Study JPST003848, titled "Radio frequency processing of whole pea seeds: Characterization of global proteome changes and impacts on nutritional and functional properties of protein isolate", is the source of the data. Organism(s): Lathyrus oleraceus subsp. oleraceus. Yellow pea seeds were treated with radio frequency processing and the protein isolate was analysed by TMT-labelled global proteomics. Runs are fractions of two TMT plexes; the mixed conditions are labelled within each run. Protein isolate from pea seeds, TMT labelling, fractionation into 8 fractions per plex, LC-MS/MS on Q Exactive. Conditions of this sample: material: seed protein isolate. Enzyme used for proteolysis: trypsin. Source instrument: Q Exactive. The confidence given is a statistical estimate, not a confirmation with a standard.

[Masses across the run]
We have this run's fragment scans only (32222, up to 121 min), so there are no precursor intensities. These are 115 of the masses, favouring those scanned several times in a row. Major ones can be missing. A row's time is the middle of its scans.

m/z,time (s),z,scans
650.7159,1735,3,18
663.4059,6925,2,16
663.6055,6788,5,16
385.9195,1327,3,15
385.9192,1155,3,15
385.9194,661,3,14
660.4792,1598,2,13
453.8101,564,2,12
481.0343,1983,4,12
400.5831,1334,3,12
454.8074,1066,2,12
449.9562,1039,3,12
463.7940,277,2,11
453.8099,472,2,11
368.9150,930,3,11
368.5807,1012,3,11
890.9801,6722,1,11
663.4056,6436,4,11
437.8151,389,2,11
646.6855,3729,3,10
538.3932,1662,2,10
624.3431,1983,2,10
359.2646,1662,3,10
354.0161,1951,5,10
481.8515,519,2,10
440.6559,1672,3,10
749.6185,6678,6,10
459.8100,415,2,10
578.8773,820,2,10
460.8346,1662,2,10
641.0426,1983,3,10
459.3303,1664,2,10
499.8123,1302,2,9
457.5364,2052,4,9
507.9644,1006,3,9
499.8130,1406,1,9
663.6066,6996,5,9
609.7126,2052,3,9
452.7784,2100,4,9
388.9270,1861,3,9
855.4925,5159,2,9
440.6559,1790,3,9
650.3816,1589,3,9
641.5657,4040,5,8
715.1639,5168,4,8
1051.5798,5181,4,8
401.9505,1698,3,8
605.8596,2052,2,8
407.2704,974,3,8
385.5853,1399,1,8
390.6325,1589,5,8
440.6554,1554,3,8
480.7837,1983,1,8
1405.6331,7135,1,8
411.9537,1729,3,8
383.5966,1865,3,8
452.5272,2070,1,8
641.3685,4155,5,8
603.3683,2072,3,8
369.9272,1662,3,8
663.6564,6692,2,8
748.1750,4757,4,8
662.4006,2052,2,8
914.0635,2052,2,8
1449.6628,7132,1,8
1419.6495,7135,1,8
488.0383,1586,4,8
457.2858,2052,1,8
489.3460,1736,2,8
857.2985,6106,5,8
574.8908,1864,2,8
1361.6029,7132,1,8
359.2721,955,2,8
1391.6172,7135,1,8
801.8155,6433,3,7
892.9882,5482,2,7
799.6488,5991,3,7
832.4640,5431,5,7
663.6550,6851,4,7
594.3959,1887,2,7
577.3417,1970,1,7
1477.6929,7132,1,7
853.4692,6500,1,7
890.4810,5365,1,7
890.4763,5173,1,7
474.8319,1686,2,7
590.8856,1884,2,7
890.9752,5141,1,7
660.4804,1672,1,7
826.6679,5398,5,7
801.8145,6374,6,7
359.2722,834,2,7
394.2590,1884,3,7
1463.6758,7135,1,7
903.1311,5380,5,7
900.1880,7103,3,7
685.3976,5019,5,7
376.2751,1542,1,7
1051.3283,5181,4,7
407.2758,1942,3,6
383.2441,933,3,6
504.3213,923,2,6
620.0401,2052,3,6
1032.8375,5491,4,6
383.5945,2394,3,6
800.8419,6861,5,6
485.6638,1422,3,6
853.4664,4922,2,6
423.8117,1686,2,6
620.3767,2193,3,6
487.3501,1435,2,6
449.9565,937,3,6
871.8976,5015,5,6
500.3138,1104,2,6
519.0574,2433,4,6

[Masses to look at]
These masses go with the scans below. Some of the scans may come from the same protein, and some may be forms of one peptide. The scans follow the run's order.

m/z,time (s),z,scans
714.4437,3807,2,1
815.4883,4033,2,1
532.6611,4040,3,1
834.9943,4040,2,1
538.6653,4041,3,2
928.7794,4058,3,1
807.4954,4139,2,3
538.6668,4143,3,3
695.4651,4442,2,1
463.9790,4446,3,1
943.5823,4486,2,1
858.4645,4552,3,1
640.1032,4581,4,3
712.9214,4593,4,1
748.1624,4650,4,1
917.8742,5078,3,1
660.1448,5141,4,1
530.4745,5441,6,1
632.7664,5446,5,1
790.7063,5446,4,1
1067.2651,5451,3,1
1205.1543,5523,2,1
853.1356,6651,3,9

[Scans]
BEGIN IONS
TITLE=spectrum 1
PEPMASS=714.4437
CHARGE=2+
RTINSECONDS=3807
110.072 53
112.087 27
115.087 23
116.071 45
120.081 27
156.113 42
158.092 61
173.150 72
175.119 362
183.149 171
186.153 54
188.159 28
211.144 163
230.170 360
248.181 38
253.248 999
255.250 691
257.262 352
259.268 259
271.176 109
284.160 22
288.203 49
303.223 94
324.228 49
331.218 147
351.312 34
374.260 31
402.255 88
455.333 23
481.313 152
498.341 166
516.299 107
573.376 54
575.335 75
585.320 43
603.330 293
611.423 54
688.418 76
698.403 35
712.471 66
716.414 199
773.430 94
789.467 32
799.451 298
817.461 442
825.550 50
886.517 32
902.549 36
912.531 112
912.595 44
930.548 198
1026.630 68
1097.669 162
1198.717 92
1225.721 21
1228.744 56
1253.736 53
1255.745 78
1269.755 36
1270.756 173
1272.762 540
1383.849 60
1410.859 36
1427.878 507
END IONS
Best match: no confident match

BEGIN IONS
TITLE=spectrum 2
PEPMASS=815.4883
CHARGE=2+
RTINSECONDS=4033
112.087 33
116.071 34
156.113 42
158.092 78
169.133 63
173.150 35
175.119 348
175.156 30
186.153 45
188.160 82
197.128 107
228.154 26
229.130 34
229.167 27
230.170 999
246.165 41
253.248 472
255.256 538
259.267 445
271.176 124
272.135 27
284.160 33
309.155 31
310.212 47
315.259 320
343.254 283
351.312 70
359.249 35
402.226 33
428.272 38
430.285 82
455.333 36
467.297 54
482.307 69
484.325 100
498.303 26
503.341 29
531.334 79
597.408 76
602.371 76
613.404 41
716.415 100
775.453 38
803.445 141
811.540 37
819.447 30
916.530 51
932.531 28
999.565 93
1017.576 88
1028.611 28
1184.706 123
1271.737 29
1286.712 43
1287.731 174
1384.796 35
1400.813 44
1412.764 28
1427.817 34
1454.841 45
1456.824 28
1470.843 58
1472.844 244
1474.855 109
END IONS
Best match: unidentified

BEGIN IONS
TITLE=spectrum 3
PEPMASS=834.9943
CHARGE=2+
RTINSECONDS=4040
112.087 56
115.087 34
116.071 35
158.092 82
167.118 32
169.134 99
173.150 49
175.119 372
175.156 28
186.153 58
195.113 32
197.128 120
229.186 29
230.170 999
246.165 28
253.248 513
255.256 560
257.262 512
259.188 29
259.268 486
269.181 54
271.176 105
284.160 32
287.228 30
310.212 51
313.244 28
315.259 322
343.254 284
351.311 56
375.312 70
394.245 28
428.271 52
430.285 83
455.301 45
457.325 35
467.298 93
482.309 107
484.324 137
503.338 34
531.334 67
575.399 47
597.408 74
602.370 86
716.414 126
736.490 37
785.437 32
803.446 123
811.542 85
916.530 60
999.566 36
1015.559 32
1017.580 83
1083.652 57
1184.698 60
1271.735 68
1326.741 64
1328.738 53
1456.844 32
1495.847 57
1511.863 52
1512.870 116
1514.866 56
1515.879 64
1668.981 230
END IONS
Best match: AGRISTANSLTLPVLR
Probability correct: 0.90
Protein: Legumin J (LEGJ, P05692)
Assignments:
y1	175.119
precursor	1668.981
y4	484.324
y2-NH3	271.176
y4-NH3	467.298
y7	811.542
y1-NH3	158.092
y5	597.408
y12	1271.735
y11	1184.698
y10	1083.652
R-NH3 immonium	112.087

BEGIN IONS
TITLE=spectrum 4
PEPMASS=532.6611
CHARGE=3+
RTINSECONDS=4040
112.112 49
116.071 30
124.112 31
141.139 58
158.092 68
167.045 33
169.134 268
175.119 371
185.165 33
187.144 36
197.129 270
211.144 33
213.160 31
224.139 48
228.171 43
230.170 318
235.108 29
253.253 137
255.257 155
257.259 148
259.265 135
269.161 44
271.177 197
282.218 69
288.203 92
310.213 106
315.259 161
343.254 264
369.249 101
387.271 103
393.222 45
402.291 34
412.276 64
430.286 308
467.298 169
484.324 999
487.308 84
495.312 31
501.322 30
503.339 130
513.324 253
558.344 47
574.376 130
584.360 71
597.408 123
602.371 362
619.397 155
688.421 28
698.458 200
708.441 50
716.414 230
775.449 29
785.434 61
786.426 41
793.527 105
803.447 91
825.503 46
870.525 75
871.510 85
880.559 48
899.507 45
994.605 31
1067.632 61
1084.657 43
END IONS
Best match: [TMT6plex]-ISTANS[Dehydrated]LTLPVLR
Probability correct: 0.45
Competing matches: [TMT6plex]-ISTANSLT[Dehydrated]LPVLR (prob. 0.20)
Positional isomers that this scan does not fully resolve.
Protein: Legumin J (LEGJ, P05692), if the peptide is right
Assignments for the leading candidate:
y4	484.324
y1	175.119
b4	602.371
whole tag	230.170
b2	430.286
internal-PV	197.129
internal-PV-CO	169.134
b1	343.254
b3-H2O	513.324
b5	716.414
y6	698.458
y2-NH3	271.177
y4-NH3	467.298
a1	315.259
a4	574.376
a3	503.339
y5	597.408
internal-LPV	310.213
y7-H2O	793.527
y3	387.271
y2	288.203
b4-H2O	584.360
y1-NH3	158.092
b2-H2O	412.276
b6	785.434
y8	880.559
a2	402.291
internal-LP	211.144
internal-VL-CO	185.165
internal-VL	213.160
y9	994.605
a5	688.421

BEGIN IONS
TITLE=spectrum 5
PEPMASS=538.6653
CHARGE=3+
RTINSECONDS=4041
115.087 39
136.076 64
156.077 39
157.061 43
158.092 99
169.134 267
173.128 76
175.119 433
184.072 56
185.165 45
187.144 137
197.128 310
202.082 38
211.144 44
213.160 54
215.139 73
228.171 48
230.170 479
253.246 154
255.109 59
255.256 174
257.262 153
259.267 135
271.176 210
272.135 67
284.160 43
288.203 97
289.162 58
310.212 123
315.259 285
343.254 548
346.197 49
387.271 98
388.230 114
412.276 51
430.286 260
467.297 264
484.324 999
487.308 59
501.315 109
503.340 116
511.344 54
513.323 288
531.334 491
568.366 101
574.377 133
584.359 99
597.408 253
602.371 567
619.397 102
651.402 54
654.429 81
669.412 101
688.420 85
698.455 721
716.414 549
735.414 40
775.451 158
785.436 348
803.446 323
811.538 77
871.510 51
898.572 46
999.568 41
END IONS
Against scan 3, this peptide measures about 55.00 Da lighter. Recurring here: that scan's y1, y4, y5 and y7.
Best match: [TMT6plex]-ISTANSLTLPVLR
Probability correct: 0.99
Protein: Legumin J (LEGJ, P05692)
Assignments:
y4	484.324
y6	698.455
b4	602.371
b5	716.414
b1	343.254
b3	531.334
whole tag	230.170
y1	175.119
b6-H2O	785.436
b6	803.446
internal-PV	197.128
b3-H2O	513.323
a1	315.259
internal-PV-CO	169.134
y4-NH3	467.297
b2	430.286
y5	597.408
y2-NH3	271.176
a6	775.451
internal-LT-CO	187.144
a4	574.377
internal-LPV	310.212
a3	503.340
y1-NH3	158.092
b4-H2O	584.359
y3	387.271
y2	288.203
a5	688.420
y7	811.538
internal-LT	215.139
internal-NS-H2O	184.072
internal-VL	213.160
b2-H2O	412.276
y8	898.572
internal-VL-CO	185.165
internal-LP	211.144
b8-H2O	999.568
internal-NS	202.082

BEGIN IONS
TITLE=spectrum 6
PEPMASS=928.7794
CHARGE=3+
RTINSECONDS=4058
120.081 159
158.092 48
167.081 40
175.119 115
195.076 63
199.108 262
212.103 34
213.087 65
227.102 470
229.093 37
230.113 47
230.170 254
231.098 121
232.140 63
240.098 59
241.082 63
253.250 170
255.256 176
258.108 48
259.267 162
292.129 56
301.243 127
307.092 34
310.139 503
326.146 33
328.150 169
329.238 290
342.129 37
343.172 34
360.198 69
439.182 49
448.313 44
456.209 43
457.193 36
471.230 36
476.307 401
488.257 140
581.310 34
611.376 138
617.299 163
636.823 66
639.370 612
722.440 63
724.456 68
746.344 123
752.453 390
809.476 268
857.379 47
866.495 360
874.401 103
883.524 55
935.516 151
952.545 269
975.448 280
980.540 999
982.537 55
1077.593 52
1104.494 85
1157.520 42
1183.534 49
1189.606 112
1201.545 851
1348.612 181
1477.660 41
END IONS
Best match: [TMT6plex]-VFYLGGNPETEFPETQEEQQGR
Probability correct: 0.99
Protein: Legumin J (LEGJ, P05692) (or a close relative)
Assignments:
b7	980.540
y10	1201.545
b3	639.370
internal-PET-H2O	310.139
internal-PE	227.102
b2	476.307
b4	752.453
b6	866.495
b1	329.238
y8	975.448
a7	952.545
b5	809.476
internal-PE-CO	199.108
whole tag	230.170
y11	1348.612
internal-PET	328.150
y5	617.299
F immonium	120.081
y4	488.257
a3	611.376
a1	301.243
y6	746.344
internal-ET	231.098
y1	175.119
b9-NH3	1189.606
y7	874.401
y9	1104.494
y3	360.198
a4	724.456
internal-ET-H2O	213.087
y2	232.140
internal-QE-H2O	240.098
b8	1077.593
y10-H2O	1183.534
y1-NH3	158.092
internal-QE	258.108
internal-TQ	230.113
y7-NH3	857.379
a2	448.313
internal-PETQ	456.209
y12	1477.660
internal-GGN	229.093
y4-NH3	471.230
internal-PETE	457.193
y3-NH3	343.172
internal-NP	212.103
internal-GGNP	326.146

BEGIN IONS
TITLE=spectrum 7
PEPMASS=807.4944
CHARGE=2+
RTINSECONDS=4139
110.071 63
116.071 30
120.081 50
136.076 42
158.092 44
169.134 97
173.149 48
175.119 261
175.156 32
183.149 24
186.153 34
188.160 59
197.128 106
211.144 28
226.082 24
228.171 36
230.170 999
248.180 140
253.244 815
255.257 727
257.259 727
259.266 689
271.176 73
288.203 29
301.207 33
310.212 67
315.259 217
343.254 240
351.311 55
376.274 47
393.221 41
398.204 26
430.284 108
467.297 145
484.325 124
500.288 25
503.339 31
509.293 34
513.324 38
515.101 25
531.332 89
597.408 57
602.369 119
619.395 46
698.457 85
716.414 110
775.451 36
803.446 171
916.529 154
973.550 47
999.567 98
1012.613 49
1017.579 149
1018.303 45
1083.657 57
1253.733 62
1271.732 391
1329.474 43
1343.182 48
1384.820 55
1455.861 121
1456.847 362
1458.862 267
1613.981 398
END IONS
The same neutral mass as scan 5, in a different charge state, but 2 min later. The peaks in common include that scan's b4, b5, b6, y1, y2, y4, y5 and y6.
Best match: [TMT6plex]-ISTANSLTLPVLR
Probability correct: 0.99
Protein: Legumin J (LEGJ, P05692)
Assignments:
whole tag	230.170
precursor	1613.981
y12	1271.732
y1	175.119
b1	343.254
a1	315.259
b6	803.446
b7	916.529
b8	1017.579
y4-NH3	467.297
y4	484.325
b4	602.369
b5	716.414
b2	430.284
b8-H2O	999.567
b3	531.332
y6	698.457
y2-NH3	271.176
internal-LPV	310.212
y10	1083.657
y5	597.408
y9	1012.613
y1-NH3	158.092
b3-H2O	513.324
a6	775.451
a3	503.339
y2	288.203

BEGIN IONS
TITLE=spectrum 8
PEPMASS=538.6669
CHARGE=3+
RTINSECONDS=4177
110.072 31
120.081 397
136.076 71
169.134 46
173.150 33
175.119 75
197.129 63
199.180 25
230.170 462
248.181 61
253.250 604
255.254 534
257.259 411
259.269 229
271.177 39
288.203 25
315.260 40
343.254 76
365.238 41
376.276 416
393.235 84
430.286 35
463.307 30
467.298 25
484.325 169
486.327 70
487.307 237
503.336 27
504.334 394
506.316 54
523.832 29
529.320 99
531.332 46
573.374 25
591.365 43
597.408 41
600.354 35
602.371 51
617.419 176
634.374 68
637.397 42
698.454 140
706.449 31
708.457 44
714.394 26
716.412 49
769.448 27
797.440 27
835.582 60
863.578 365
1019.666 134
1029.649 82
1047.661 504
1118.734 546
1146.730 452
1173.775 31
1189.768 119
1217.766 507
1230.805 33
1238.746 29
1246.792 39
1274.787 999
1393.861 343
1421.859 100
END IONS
The same neutral mass as scan 7, at another charge. Recurring here: that scan's b3, b4, b5, y1, y2, y4, y5 and y6.
Best match: [TMT6plex]-ISTANSLTLPVLR
Probability correct: 0.90
Protein: Legumin J (LEGJ, P05692)
Assignments:
whole tag	230.170
y4	484.325
y6	698.454
b12-H2O	1421.859
b1	343.254
y1	175.119
b4	602.371
b5	716.412
b3	531.332
y5	597.408
a1	315.260
y2-NH3	271.177
b2	430.286
a3	503.336
y4-NH3	467.298
y2	288.203
Probably co-isolated: [TMT6plex]-YLK[TMT6plex]PSVAGFLLQK[TMT6plex]/4 at m/z 538.60, with y1 376.276, y2 504.334, b2 506.316, y3 617.419, b3 863.578, b5 1047.661, b6 1146.730, b7 1217.766, b8 1274.787

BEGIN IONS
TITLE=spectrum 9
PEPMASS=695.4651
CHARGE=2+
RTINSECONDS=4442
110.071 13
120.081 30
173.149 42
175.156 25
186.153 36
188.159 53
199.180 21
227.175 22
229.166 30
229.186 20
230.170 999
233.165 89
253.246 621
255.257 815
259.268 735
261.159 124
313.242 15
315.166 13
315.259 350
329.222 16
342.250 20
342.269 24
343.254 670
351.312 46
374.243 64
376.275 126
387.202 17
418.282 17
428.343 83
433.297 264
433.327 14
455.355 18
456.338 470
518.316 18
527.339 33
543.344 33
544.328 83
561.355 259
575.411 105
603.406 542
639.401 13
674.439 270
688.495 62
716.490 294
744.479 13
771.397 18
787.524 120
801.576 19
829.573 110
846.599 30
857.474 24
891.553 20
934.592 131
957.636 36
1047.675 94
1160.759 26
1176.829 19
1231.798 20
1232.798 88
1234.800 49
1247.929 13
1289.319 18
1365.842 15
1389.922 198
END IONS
Best match: [TMT6plex]-LIFIIQGK[TMT6plex]
Probability correct: 0.99
Protein: Legumin J (LEGJ, P05692)
Assignments:
whole tag	230.170
b1	343.254
b3	603.406
b2	456.338
a1	315.259
b4	716.490
y4	674.439
y2	433.297
y3	561.355
precursor	1389.922
y6	934.592
y1	376.275
internal-IF	261.159
y5	787.524
b5	829.573
a3	575.411
y7	1047.675
internal-IF-CO	233.165
y3-NH3	544.328
a2	428.343
internal-IFI	374.243
a4	688.495
b6	957.636
y3-H2O	543.344
F immonium	120.081
internal-II	227.175
internal-II-CO	199.180
a5	801.576

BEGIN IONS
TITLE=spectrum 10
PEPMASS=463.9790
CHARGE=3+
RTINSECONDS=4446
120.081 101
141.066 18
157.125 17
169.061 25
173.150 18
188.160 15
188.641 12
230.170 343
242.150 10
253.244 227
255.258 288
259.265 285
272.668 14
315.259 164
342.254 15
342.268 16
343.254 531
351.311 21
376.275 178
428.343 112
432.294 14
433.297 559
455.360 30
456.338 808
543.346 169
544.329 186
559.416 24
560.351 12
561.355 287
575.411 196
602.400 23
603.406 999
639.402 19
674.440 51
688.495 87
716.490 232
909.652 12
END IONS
The same neutral mass as scan 9, in a different charge state and at about the same time. Shared peaks include scan 9's b1, b2, b3, b4, y1, y2, y3 and y4.
Best match: [TMT6plex]-LIFIIQGK[TMT6plex]
Probability correct: 0.99
Protein: Legumin J (LEGJ, P05692)
Assignments:
b3	603.406
b2	456.338
y2	433.297
b1	343.254
whole tag	230.170
y3	561.355
b4	716.490
a3	575.411
y3-NH3	544.329
y1	376.275
y3-H2O	543.346
a1	315.259
a2	428.343
F immonium	120.081
a4	688.495
y4	674.440
y3-NH3++	272.668
y1++	188.641
internal-IQ	242.150

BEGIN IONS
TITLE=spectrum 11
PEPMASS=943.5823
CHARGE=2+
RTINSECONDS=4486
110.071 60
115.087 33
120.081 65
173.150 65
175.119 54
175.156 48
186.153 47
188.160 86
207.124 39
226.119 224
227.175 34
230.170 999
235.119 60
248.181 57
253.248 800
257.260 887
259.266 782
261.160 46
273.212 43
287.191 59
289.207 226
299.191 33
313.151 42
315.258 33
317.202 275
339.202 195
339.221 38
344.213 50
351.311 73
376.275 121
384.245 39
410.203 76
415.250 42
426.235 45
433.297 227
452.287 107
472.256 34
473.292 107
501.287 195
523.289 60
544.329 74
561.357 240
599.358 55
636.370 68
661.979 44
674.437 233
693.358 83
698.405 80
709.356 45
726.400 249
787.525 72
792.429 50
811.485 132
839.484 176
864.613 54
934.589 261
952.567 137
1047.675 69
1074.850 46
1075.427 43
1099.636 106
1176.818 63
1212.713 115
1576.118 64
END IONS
Relative to scan 9, this peptide measures about 496.23 Da heavier. The peaks in common include that scan's y1, y2, y3, y4, y5, y6 and y7. Shifted by that mass: that scan's b1 to 839.484 (b6 here), b2 to 952.567 (b7 here), b3 to 1099.636 (b8 here), b4 to 1212.713 (b9 here).
Best match: [TMT6plex]-SPSPQLIFIIQGK[TMT6plex]
Probability correct: 0.99
Protein: Legumin J (LEGJ, P05692)
Assignments:
whole tag	230.170
b1	317.202
y6	934.589
b5	726.400
y3	561.357
y4	674.437
y2	433.297
a1	289.207
b3	501.287
internal-PQL	339.202
b6	839.484
b7	952.567
a6	811.485
y1	376.275
b9	1212.713
a3	473.292
internal-PQLI	452.287
b8	1099.636
a5	698.405
internal-PSPQ	410.203
y3-NH3	544.329
y5	787.525
y7	1047.675
internal-PSPQLI	636.370
F immonium	120.081
internal-PSPQL	523.289
internal-PQLIF	599.358
internal-SPQL	426.235
internal-SPQ	313.151

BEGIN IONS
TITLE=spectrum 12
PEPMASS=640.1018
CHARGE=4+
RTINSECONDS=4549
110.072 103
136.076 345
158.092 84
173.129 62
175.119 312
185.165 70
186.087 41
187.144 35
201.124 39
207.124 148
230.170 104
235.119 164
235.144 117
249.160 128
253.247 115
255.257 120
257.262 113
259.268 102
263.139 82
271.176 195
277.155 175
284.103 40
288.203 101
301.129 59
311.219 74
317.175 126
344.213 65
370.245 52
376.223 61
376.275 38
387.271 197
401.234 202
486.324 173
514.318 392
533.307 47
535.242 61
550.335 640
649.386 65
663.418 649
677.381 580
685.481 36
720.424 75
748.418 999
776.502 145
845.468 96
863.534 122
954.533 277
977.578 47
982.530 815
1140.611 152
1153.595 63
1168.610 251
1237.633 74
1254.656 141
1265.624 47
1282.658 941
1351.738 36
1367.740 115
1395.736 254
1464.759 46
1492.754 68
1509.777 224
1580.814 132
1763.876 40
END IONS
Best match: [TMT6plex]-NGIYAPHWNINANSLLYVIR
Probability correct: 0.99
Protein: Legumin J (LEGJ, P05692) (or a close relative)
Assignments:
b5	748.418
b9	1282.658
b7	982.530
y5	663.418
y4	550.335
b4	677.381
b3	514.318
Y immonium	136.076
y1	175.119
a7	954.533
b10	1395.736
b8	1168.610
b11	1509.777
b2	401.234
y3	387.271
y2-NH3	271.176
internal-IY	277.155
a3	486.324
internal-PH	235.119
a8	1140.611
internal-PH-CO	207.124
y6	776.502
a9	1254.656
b12	1580.814
internal-IY-CO	249.160
y7	863.534
internal-YV-CO	235.144
a10	1367.740
whole tag	230.170
H immonium	110.072
y2	288.203
b6	845.468
y1-NH3	158.092
internal-YV	263.139
a5	720.424
b11-NH3	1492.754
a4	649.386
b1	344.213
internal-SL-CO	173.129
internal-PHWN	535.242
internal-LYV	376.223
internal-WN	301.129
y3-NH3	370.245
y8	977.578
b9-NH3	1265.624
y4-NH3	533.307
internal-NA	186.087
b14-H2O	1763.876
internal-SL	201.124

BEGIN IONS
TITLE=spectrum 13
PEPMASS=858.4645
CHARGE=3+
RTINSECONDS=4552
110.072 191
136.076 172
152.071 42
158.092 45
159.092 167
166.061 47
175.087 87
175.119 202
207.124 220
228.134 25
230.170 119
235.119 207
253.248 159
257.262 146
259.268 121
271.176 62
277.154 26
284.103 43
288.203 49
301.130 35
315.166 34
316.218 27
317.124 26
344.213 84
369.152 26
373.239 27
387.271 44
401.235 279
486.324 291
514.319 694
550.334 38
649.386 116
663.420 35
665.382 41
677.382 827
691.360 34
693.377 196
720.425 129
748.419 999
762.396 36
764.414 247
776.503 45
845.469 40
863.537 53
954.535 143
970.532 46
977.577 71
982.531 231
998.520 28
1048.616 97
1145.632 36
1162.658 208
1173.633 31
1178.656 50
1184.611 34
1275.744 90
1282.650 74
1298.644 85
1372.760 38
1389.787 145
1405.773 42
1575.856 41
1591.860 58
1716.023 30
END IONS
Against scan 12, the neutral mass is about 15.99 Da heavier. Shared peaks include scan 12's y1, y2, y3, y4, y5, y6, y7 and y8. Shifted by that mass: scan 12's b8 to 1184.611, b9 to 1298.644.
Best match: [TMT6plex]-NGIYAPHW[Oxidation]NINANSLLYVIR
Probability correct: 0.70
Protein: Legumin J (LEGJ, P05692) (or a close relative), if the peptide is right
Assignments:
b5	748.419
b4	677.382
b3	514.319
a3	486.324
b2	401.235
b7	982.531
internal-PH-CO	207.124
y10	1162.658
internal-PH	235.119
y1	175.119
H immonium	110.072
Y immonium	136.076
W immonium	159.092
y12	1389.787
a7	954.535
a5	720.425
whole tag	230.170
a4	649.386
y9	1048.616
y11	1275.744
b9	1298.644
b1	344.213
y8	977.577
y2-NH3	271.176
y13	1591.860
y7	863.537
y2	288.203
y1-NH3	158.092
y6	776.503
y3	387.271
b6	845.469
y4	550.334
y12-NH3	1372.760
y10-NH3	1145.632
y5	663.420
internal-NSL	315.166
b8	1184.611
a1	316.218
a2	373.239
internal-IY	277.154
internal-W[Oxidation]N	317.124
internal-NI	228.134

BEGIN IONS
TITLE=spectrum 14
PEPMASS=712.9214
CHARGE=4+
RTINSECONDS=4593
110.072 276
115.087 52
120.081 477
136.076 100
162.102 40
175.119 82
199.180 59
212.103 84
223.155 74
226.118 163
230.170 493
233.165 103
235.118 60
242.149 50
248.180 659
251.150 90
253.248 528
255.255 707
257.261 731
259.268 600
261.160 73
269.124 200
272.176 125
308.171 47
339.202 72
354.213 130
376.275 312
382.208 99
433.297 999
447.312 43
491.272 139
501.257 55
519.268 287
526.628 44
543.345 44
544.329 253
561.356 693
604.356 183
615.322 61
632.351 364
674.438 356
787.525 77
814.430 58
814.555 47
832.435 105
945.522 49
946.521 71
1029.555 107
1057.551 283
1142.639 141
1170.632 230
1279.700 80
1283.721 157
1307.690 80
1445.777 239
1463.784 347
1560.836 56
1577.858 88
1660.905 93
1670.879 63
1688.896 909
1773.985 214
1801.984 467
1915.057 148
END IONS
Compared with scan 11, this peptide measures about 962.51 Da heavier. The peaks in common include that scan's y1, y2, y3, y4 and y5. Shifted by that mass: that scan's b1 to 1279.700 (b10 here), b3 to 1463.784 (b12 here), b5 to 1688.896 (b14 here), b6 to 1801.984 (b15 here), b7 to 1915.057 (b16 here).
Best match: [TMT6plex]-PNGLHLPSFSPSPQLIFIIQGK[TMT6plex]
Probability correct: 0.99
Protein: Legumin J (LEGJ, P05692)
Assignments:
y2	433.297
b14	1688.896
y3	561.356
whole tag	230.170
F immonium	120.081
b15	1801.984
y4	674.438
b12	1463.784
y1	376.275
H immonium	110.072
y3-NH3	544.329
b12-H2O	1445.777
a15	1773.985
internal-PQ	226.118
b16	1915.057
internal-IF-CO	233.165
a14	1660.905
internal-LH	251.150
b10	1279.700
y5	787.525
internal-LH-CO	223.155
internal-IF	261.160
internal-PQL	339.202
b14-H2O	1670.879
b13	1560.836
internal-QL	242.149
internal-GLH	308.171
y3-H2O	543.345

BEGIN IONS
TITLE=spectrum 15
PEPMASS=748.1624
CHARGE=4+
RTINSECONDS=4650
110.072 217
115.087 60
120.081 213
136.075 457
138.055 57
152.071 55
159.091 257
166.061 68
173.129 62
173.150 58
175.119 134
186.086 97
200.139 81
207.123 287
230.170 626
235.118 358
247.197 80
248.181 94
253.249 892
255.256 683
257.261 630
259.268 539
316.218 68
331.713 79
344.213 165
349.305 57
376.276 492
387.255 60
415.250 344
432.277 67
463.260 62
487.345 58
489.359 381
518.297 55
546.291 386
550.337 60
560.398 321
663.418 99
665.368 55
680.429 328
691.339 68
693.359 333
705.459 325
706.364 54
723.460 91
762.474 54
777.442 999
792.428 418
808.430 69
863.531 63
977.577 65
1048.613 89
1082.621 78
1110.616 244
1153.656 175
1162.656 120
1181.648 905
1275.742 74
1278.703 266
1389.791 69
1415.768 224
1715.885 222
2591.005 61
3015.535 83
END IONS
Against scan 12, this peptide measures about 432.24 Da heavier. The peaks in common include scan 12's y1, y4, y5, y7 and y8.
Best match: [TMT6plex]-LYRNGIYAPHWNINANSLLYVIR
Probability correct: 0.90
Protein: Legumin J (LEGJ, P05692) (or a close relative)
Assignments:
whole tag	230.170
Y immonium	136.075
W immonium	159.091
H immonium	110.072
y1	175.119
y10	1162.656
y5	663.418
y9	1048.613
b3++	331.713
y11	1275.742
y12	1389.791
y8	977.577
y7	863.531
y4	550.337

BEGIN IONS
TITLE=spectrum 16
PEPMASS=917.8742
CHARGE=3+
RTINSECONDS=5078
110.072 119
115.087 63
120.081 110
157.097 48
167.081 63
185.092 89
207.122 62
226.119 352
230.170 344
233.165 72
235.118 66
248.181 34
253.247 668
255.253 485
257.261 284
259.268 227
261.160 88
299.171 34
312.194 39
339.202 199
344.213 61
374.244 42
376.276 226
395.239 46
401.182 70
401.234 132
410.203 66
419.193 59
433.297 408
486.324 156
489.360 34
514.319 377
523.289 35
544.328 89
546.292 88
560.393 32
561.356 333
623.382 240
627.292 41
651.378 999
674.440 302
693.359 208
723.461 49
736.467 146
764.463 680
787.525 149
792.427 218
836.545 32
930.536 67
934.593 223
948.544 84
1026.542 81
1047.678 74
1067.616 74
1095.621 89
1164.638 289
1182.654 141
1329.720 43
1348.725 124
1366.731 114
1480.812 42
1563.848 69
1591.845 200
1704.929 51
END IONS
Relative to scan 14, this peptide measures about 97.06 Da lighter. Recurring here: that scan's y1, y2, y3, y4 and y5. Moved by the same mass: scan 14's b10 to 1182.654 (b9 here), b12 to 1366.731 (b11 here), b14 to 1591.845 (b13 here), b15 to 1704.929 (b14 here).
Best match: [TMT6plex]-NGLHLPSFSPSPQLIFIIQGK[TMT6plex]
Probability correct: 0.99
Protein: Legumin J (LEGJ, P05692)
Assignments:
b4	651.378
b5	764.463
y2	433.297
b3	514.319
internal-PQ	226.119
whole tag	230.170
y3	561.356
y4	674.440
b9-H2O	1164.638
a4	623.382
y1	376.276
y6	934.593
b13	1591.845
internal-PQL	339.202
a3	486.324
y5	787.525
a5	736.467
b9	1182.654
b2	401.234
b11-H2O	1348.725
H immonium	110.072
b11	1366.731
F immonium	120.081
y3-NH3	544.328
b8	1095.621
internal-PS	185.092
internal-IF	261.160
b7	948.544
y7	1047.678
a8	1067.616
internal-IF-CO	233.165
a13	1563.848
b7-H2O	930.536
internal-PSPQ	410.203
internal-PS-H2O	167.081
b1	344.213
internal-PSFS	419.193
b14	1704.929
internal-PS-CO	157.097
internal-LIF	374.244
internal-PSPQL	523.289
internal-IQG	299.171

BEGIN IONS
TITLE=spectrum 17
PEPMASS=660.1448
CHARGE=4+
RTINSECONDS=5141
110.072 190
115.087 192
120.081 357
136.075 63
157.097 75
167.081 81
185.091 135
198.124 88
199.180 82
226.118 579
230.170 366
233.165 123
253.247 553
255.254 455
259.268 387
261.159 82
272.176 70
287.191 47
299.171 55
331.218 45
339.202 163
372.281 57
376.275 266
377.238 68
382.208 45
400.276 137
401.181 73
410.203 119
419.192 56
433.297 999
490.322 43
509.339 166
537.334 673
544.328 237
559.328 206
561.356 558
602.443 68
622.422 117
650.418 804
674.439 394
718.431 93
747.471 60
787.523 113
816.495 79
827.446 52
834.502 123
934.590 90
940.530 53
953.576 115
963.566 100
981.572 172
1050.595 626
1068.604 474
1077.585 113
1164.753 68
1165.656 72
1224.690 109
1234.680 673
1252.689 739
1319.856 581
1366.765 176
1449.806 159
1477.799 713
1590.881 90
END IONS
Relative to scan 16, the neutral mass is about 114.05 Da lighter. Recurring here: that scan's y1, y2, y3, y4, y5 and y6. Shifted by that mass: that scan's b2 to 287.191 (b1 here), b3 to 400.276 (b2 here), b4 to 537.334 (b3 here), b5 to 650.418 (b4 here), b7 to 834.502 (b6 here).
Best match: [TMT6plex]-GLHLPSFSPSPQLIFIIQGK[TMT6plex]
Probability correct: 0.99
Protein: Legumin J (LEGJ, P05692)
Assignments:
y2	433.297
b4	650.418
b10	1252.689
b12	1477.799
b3	537.334
b10-H2O	1234.680
b8-H2O	1050.595
internal-PQ	226.118
y3	561.356
b8	1068.604
y4	674.439
whole tag	230.170
F immonium	120.081
y1	376.275
y3-NH3	544.328
H immonium	110.072
b7	981.572
a3	509.339
internal-PQL	339.202
a12	1449.806
b2	400.276
internal-PS	185.091
b6	834.502
internal-IF-CO	233.165
internal-PSPQ	410.203
a4	622.422
a7	953.576
y5	787.523
a10	1224.690
b7-H2O	963.566
y6	934.590
b13	1590.881
internal-PQ-CO	198.124
internal-IF	261.159
internal-PS-H2O	167.081
b6-H2O	816.495
internal-PS-CO	157.097
b9	1165.656
b5	747.471
a2	372.281
internal-PSFS	419.192
internal-IQG	299.171
b1	287.191

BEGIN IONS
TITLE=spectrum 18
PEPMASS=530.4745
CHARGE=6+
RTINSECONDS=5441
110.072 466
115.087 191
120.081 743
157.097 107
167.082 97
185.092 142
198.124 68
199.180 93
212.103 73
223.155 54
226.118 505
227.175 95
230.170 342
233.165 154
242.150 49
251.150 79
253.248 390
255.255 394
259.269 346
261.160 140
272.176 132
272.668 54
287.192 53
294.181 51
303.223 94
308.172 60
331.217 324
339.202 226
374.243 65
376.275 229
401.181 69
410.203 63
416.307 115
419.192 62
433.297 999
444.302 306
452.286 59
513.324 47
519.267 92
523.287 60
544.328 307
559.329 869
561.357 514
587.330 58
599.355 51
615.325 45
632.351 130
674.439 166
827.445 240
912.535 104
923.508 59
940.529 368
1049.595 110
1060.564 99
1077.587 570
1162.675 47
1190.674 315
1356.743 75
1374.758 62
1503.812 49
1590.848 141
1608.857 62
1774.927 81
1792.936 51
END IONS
Relative to scan 14, this peptide measures about 329.15 Da heavier. Recurring here: scan 14's y1, y2, y3 and y4. Shifted by that mass: that scan's b10 to 1608.857 (b13 here), b12 to 1792.936 (b15 here).
Best match: [TMT6plex]-TIDPNGLHLPSFSPSPQLIFIIQGK[TMT6plex]
Probability correct: 0.99
Protein: Legumin J (LEGJ, P05692)
Assignments:
y2	433.297
b3	559.329
F immonium	120.081
b8	1077.587
y3	561.357
internal-PQ	226.118
H immonium	110.072
b7	940.529
whole tag	230.170
b1	331.217
b9	1190.674
y3-NH3	544.328
b2	444.302
b6	827.445
y1	376.275
internal-PQL	339.202
y4	674.439
internal-IF-CO	233.165
internal-PS	185.092
b13-H2O	1590.848
internal-IF	261.160
internal-PNGLHL	632.351
a2	416.307
a8	1049.595
internal-PS-CO	157.097
a7	912.535
b8-NH3	1060.564
internal-PS-H2O	167.082
internal-LI	227.175
a1	303.223
internal-LI-CO	199.180
internal-PNGLH	519.267
b15-H2O	1774.927
internal-LH	251.150
b11-H2O	1356.743
internal-PN	212.103
internal-PQ-CO	198.124
internal-LIF	374.243
internal-PSPQ	410.203
internal-PSFS	419.192
b11	1374.758
b13	1608.857
internal-GLH	308.172
internal-PSPQL	523.287
internal-PQLI	452.286
b7-NH3	923.508
b9-NH3++	587.330
y3-NH3++	272.668
internal-LH-CO	223.155
internal-PQLIF	599.355
b15	1792.936
internal-QL	242.150
b12-H2O	1503.812
a9	1162.675

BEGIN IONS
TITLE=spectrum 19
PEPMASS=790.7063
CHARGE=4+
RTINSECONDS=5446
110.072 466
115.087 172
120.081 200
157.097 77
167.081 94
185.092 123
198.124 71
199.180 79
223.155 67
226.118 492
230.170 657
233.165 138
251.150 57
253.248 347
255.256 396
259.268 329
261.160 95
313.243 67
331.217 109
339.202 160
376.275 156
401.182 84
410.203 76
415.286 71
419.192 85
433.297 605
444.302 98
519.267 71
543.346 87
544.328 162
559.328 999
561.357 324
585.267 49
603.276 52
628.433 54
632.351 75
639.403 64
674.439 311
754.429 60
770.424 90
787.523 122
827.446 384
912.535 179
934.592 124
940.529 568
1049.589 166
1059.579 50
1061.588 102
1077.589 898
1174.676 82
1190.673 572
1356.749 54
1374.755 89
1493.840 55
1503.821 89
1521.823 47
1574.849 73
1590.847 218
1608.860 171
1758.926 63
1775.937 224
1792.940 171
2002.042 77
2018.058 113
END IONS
Best match: no peptide assigned

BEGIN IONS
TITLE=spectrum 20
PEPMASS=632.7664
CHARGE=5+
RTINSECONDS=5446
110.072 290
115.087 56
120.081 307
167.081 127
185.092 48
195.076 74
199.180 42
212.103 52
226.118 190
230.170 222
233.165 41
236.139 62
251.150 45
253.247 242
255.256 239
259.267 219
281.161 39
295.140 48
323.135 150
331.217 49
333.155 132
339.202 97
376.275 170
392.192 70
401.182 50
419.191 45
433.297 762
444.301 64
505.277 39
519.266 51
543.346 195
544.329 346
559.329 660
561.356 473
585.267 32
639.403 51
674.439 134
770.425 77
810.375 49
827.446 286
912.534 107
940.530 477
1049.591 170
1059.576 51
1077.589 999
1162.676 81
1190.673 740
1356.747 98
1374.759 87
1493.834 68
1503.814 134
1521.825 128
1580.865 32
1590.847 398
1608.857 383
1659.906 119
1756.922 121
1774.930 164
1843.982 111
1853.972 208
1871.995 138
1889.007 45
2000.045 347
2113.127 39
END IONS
Best match: unidentified

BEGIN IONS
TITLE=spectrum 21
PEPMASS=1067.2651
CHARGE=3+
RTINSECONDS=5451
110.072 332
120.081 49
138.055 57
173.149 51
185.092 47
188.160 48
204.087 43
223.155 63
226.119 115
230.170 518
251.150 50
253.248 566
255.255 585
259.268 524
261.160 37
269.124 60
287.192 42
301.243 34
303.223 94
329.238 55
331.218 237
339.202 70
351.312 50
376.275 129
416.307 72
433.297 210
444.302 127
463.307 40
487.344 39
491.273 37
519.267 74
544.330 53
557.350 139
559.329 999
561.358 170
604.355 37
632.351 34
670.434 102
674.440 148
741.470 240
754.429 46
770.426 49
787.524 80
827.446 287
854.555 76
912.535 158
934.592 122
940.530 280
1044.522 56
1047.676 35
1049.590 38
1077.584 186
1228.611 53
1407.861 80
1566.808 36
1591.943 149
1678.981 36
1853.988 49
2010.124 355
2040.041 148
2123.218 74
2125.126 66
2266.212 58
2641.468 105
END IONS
Best match: no confident match

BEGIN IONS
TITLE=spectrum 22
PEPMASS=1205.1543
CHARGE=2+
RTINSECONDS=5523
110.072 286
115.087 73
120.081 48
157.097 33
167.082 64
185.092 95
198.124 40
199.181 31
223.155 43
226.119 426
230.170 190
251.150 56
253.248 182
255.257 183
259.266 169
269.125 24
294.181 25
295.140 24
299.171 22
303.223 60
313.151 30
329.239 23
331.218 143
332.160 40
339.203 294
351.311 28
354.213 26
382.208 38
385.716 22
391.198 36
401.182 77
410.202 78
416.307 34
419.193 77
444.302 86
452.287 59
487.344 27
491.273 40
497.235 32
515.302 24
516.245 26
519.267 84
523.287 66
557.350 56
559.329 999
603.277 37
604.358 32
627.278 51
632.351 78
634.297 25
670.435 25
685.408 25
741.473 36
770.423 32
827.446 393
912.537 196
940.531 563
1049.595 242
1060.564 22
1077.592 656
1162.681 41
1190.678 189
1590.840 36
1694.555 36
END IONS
Against scan 18, the neutral mass is about 768.51 Da lighter. The peaks in common include that scan's b1, b2, b3, b6, b7, b8 and b9.
Best match: [TMT6plex]-TIDPNGLHLPSFSPSPQLIF
Probability correct: 0.85
Protein: Legumin J (LEGJ, P05692)
Assignments:
b3	559.329
b8	1077.592
b7	940.531
internal-PQ	226.119
b6	827.446
internal-PQL	339.203
H immonium	110.072
a8	1049.595
a7	912.537
whole tag	230.170
b9	1190.678
b1	331.218
internal-PS	185.092
b2	444.302
internal-PNGLH	519.267
internal-PNGLHL	632.351
internal-PSPQ	410.202
internal-PSFS	419.193
internal-PSPQL	523.287
internal-PS-H2O	167.082
a1	303.223
internal-PQLI	452.287
internal-LH	251.150
F immonium	120.081
internal-LH-CO	223.155
a9	1162.681
internal-PSF	332.160
internal-PQ-CO	198.124
internal-PNGL	382.208
internal-PSFSPS	603.277
b13-H2O	1590.840
a2	416.307
internal-PS-CO	157.097
b5	770.423
internal-SPQ	313.151
internal-PSFSP	516.245
internal-SPQ-H2O	295.140
internal-PNG	269.125
b8-NH3	1060.564

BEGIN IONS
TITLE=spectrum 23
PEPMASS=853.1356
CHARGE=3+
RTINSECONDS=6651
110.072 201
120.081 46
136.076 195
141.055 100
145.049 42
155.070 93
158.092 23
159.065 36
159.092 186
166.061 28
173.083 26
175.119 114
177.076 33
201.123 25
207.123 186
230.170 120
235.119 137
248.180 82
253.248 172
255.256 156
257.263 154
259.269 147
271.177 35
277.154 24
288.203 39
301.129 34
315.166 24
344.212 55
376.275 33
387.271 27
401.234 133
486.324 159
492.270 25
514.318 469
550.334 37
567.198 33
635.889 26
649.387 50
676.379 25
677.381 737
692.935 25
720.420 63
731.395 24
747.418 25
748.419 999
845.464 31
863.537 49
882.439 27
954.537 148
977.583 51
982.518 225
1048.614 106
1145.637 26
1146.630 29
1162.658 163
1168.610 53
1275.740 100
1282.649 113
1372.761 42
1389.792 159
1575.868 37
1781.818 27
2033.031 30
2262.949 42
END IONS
The same neutral mass as scan 12, in a different charge state, but 35 min later. Shared peaks include scan 12's b8, b9, y1, y2, y3, y4, y7 and y8.
Best match: [TMT6plex]-NGIYAPHWNINANSLLYVIR
Probability correct: 0.99
Protein: Legumin J (LEGJ, P05692) (or a close relative)
Assignments:
b5	748.419
b4	677.381
b3	514.318
H immonium	110.072
Y immonium	136.076
W immonium	159.092
internal-PH-CO	207.123
y10	1162.658
y12	1389.792
a3	486.324
internal-PH	235.119
b2	401.234
whole tag	230.170
y1	175.119
b9	1282.649
y9	1048.614
y11	1275.740
a5	720.420
b1	344.212
b8	1168.610
y8	977.583
a4	649.387
y7	863.537
y12-NH3	1372.761
y2	288.203
y4	550.334
y13	1575.868
y2-NH3	271.177
internal-WN	301.129
b6	845.464
y10-NH3 isotope	1146.630
b14-H2O++	882.439
y3	387.271
y10-NH3	1145.637
internal-SL	201.123
b5-NH3	731.395
internal-NSL	315.166
internal-IY	277.154
y1-NH3	158.092

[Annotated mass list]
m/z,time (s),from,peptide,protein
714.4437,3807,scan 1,not assigned,-
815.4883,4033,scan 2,not assigned,-
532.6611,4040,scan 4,[TMT6plex]-ISTANS[Dehydrated]LTLPVLR (only a guess),"LEGJ, if the peptide is right"
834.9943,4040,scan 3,AGRISTANSLTLPVLR,LEGJ
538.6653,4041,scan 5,[TMT6plex]-ISTANSLTLPVLR,LEGJ
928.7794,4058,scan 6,[TMT6plex]-VFYLGGNPETEFPETQEEQQGR,LEGJ (or a close relative)
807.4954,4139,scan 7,[TMT6plex]-ISTANSLTLPVLR,LEGJ
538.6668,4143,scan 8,[TMT6plex]-ISTANSLTLPVLR,LEGJ
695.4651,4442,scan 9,[TMT6plex]-LIFIIQGK[TMT6plex],LEGJ
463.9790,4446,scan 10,[TMT6plex]-LIFIIQGK[TMT6plex],LEGJ
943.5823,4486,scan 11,[TMT6plex]-SPSPQLIFIIQGK[TMT6plex],LEGJ
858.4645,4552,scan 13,[TMT6plex]-NGIYAPHW[Oxidation]NINANSLLYVIR (uncertain),"LEGJ (or a close relative), if the peptide is right"
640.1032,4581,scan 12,[TMT6plex]-NGIYAPHWNINANSLLYVIR,LEGJ (or a close relative)
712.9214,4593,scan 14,[TMT6plex]-PNGLHLPSFSPSPQLIFIIQGK[TMT6plex],LEGJ
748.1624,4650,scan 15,[TMT6plex]-LYRNGIYAPHWNINANSLLYVIR,LEGJ (or a close relative)
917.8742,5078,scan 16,[TMT6plex]-NGLHLPSFSPSPQLIFIIQGK[TMT6plex],LEGJ
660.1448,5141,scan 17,[TMT6plex]-GLHLPSFSPSPQLIFIIQGK[TMT6plex],LEGJ
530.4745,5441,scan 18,[TMT6plex]-TIDPNGLHLPSFSPSPQLIFIIQGK[TMT6plex],LEGJ
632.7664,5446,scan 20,not assigned,-
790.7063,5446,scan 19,not assigned,-
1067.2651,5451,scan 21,not assigned,-
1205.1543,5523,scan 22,[TMT6plex]-TIDPNGLHLPSFSPSPQLIF,LEGJ
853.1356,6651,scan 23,[TMT6plex]-NGIYAPHWNINANSLLYVIR,LEGJ (or a close relative)

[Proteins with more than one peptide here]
- Scans 3, 5, 6, 7, 8, 9, 10, 11, 12, 14, 15, 16, 17, 18, 22 and 23: 12 peptides of Legumin J (LEGJ, P05692). These scans cover residues 75-99, 184-205, 350-365 and 376-398 of its 503 residues. 3 of the peptides could also come from a close relative. Scans 4 and 13 may belong here too.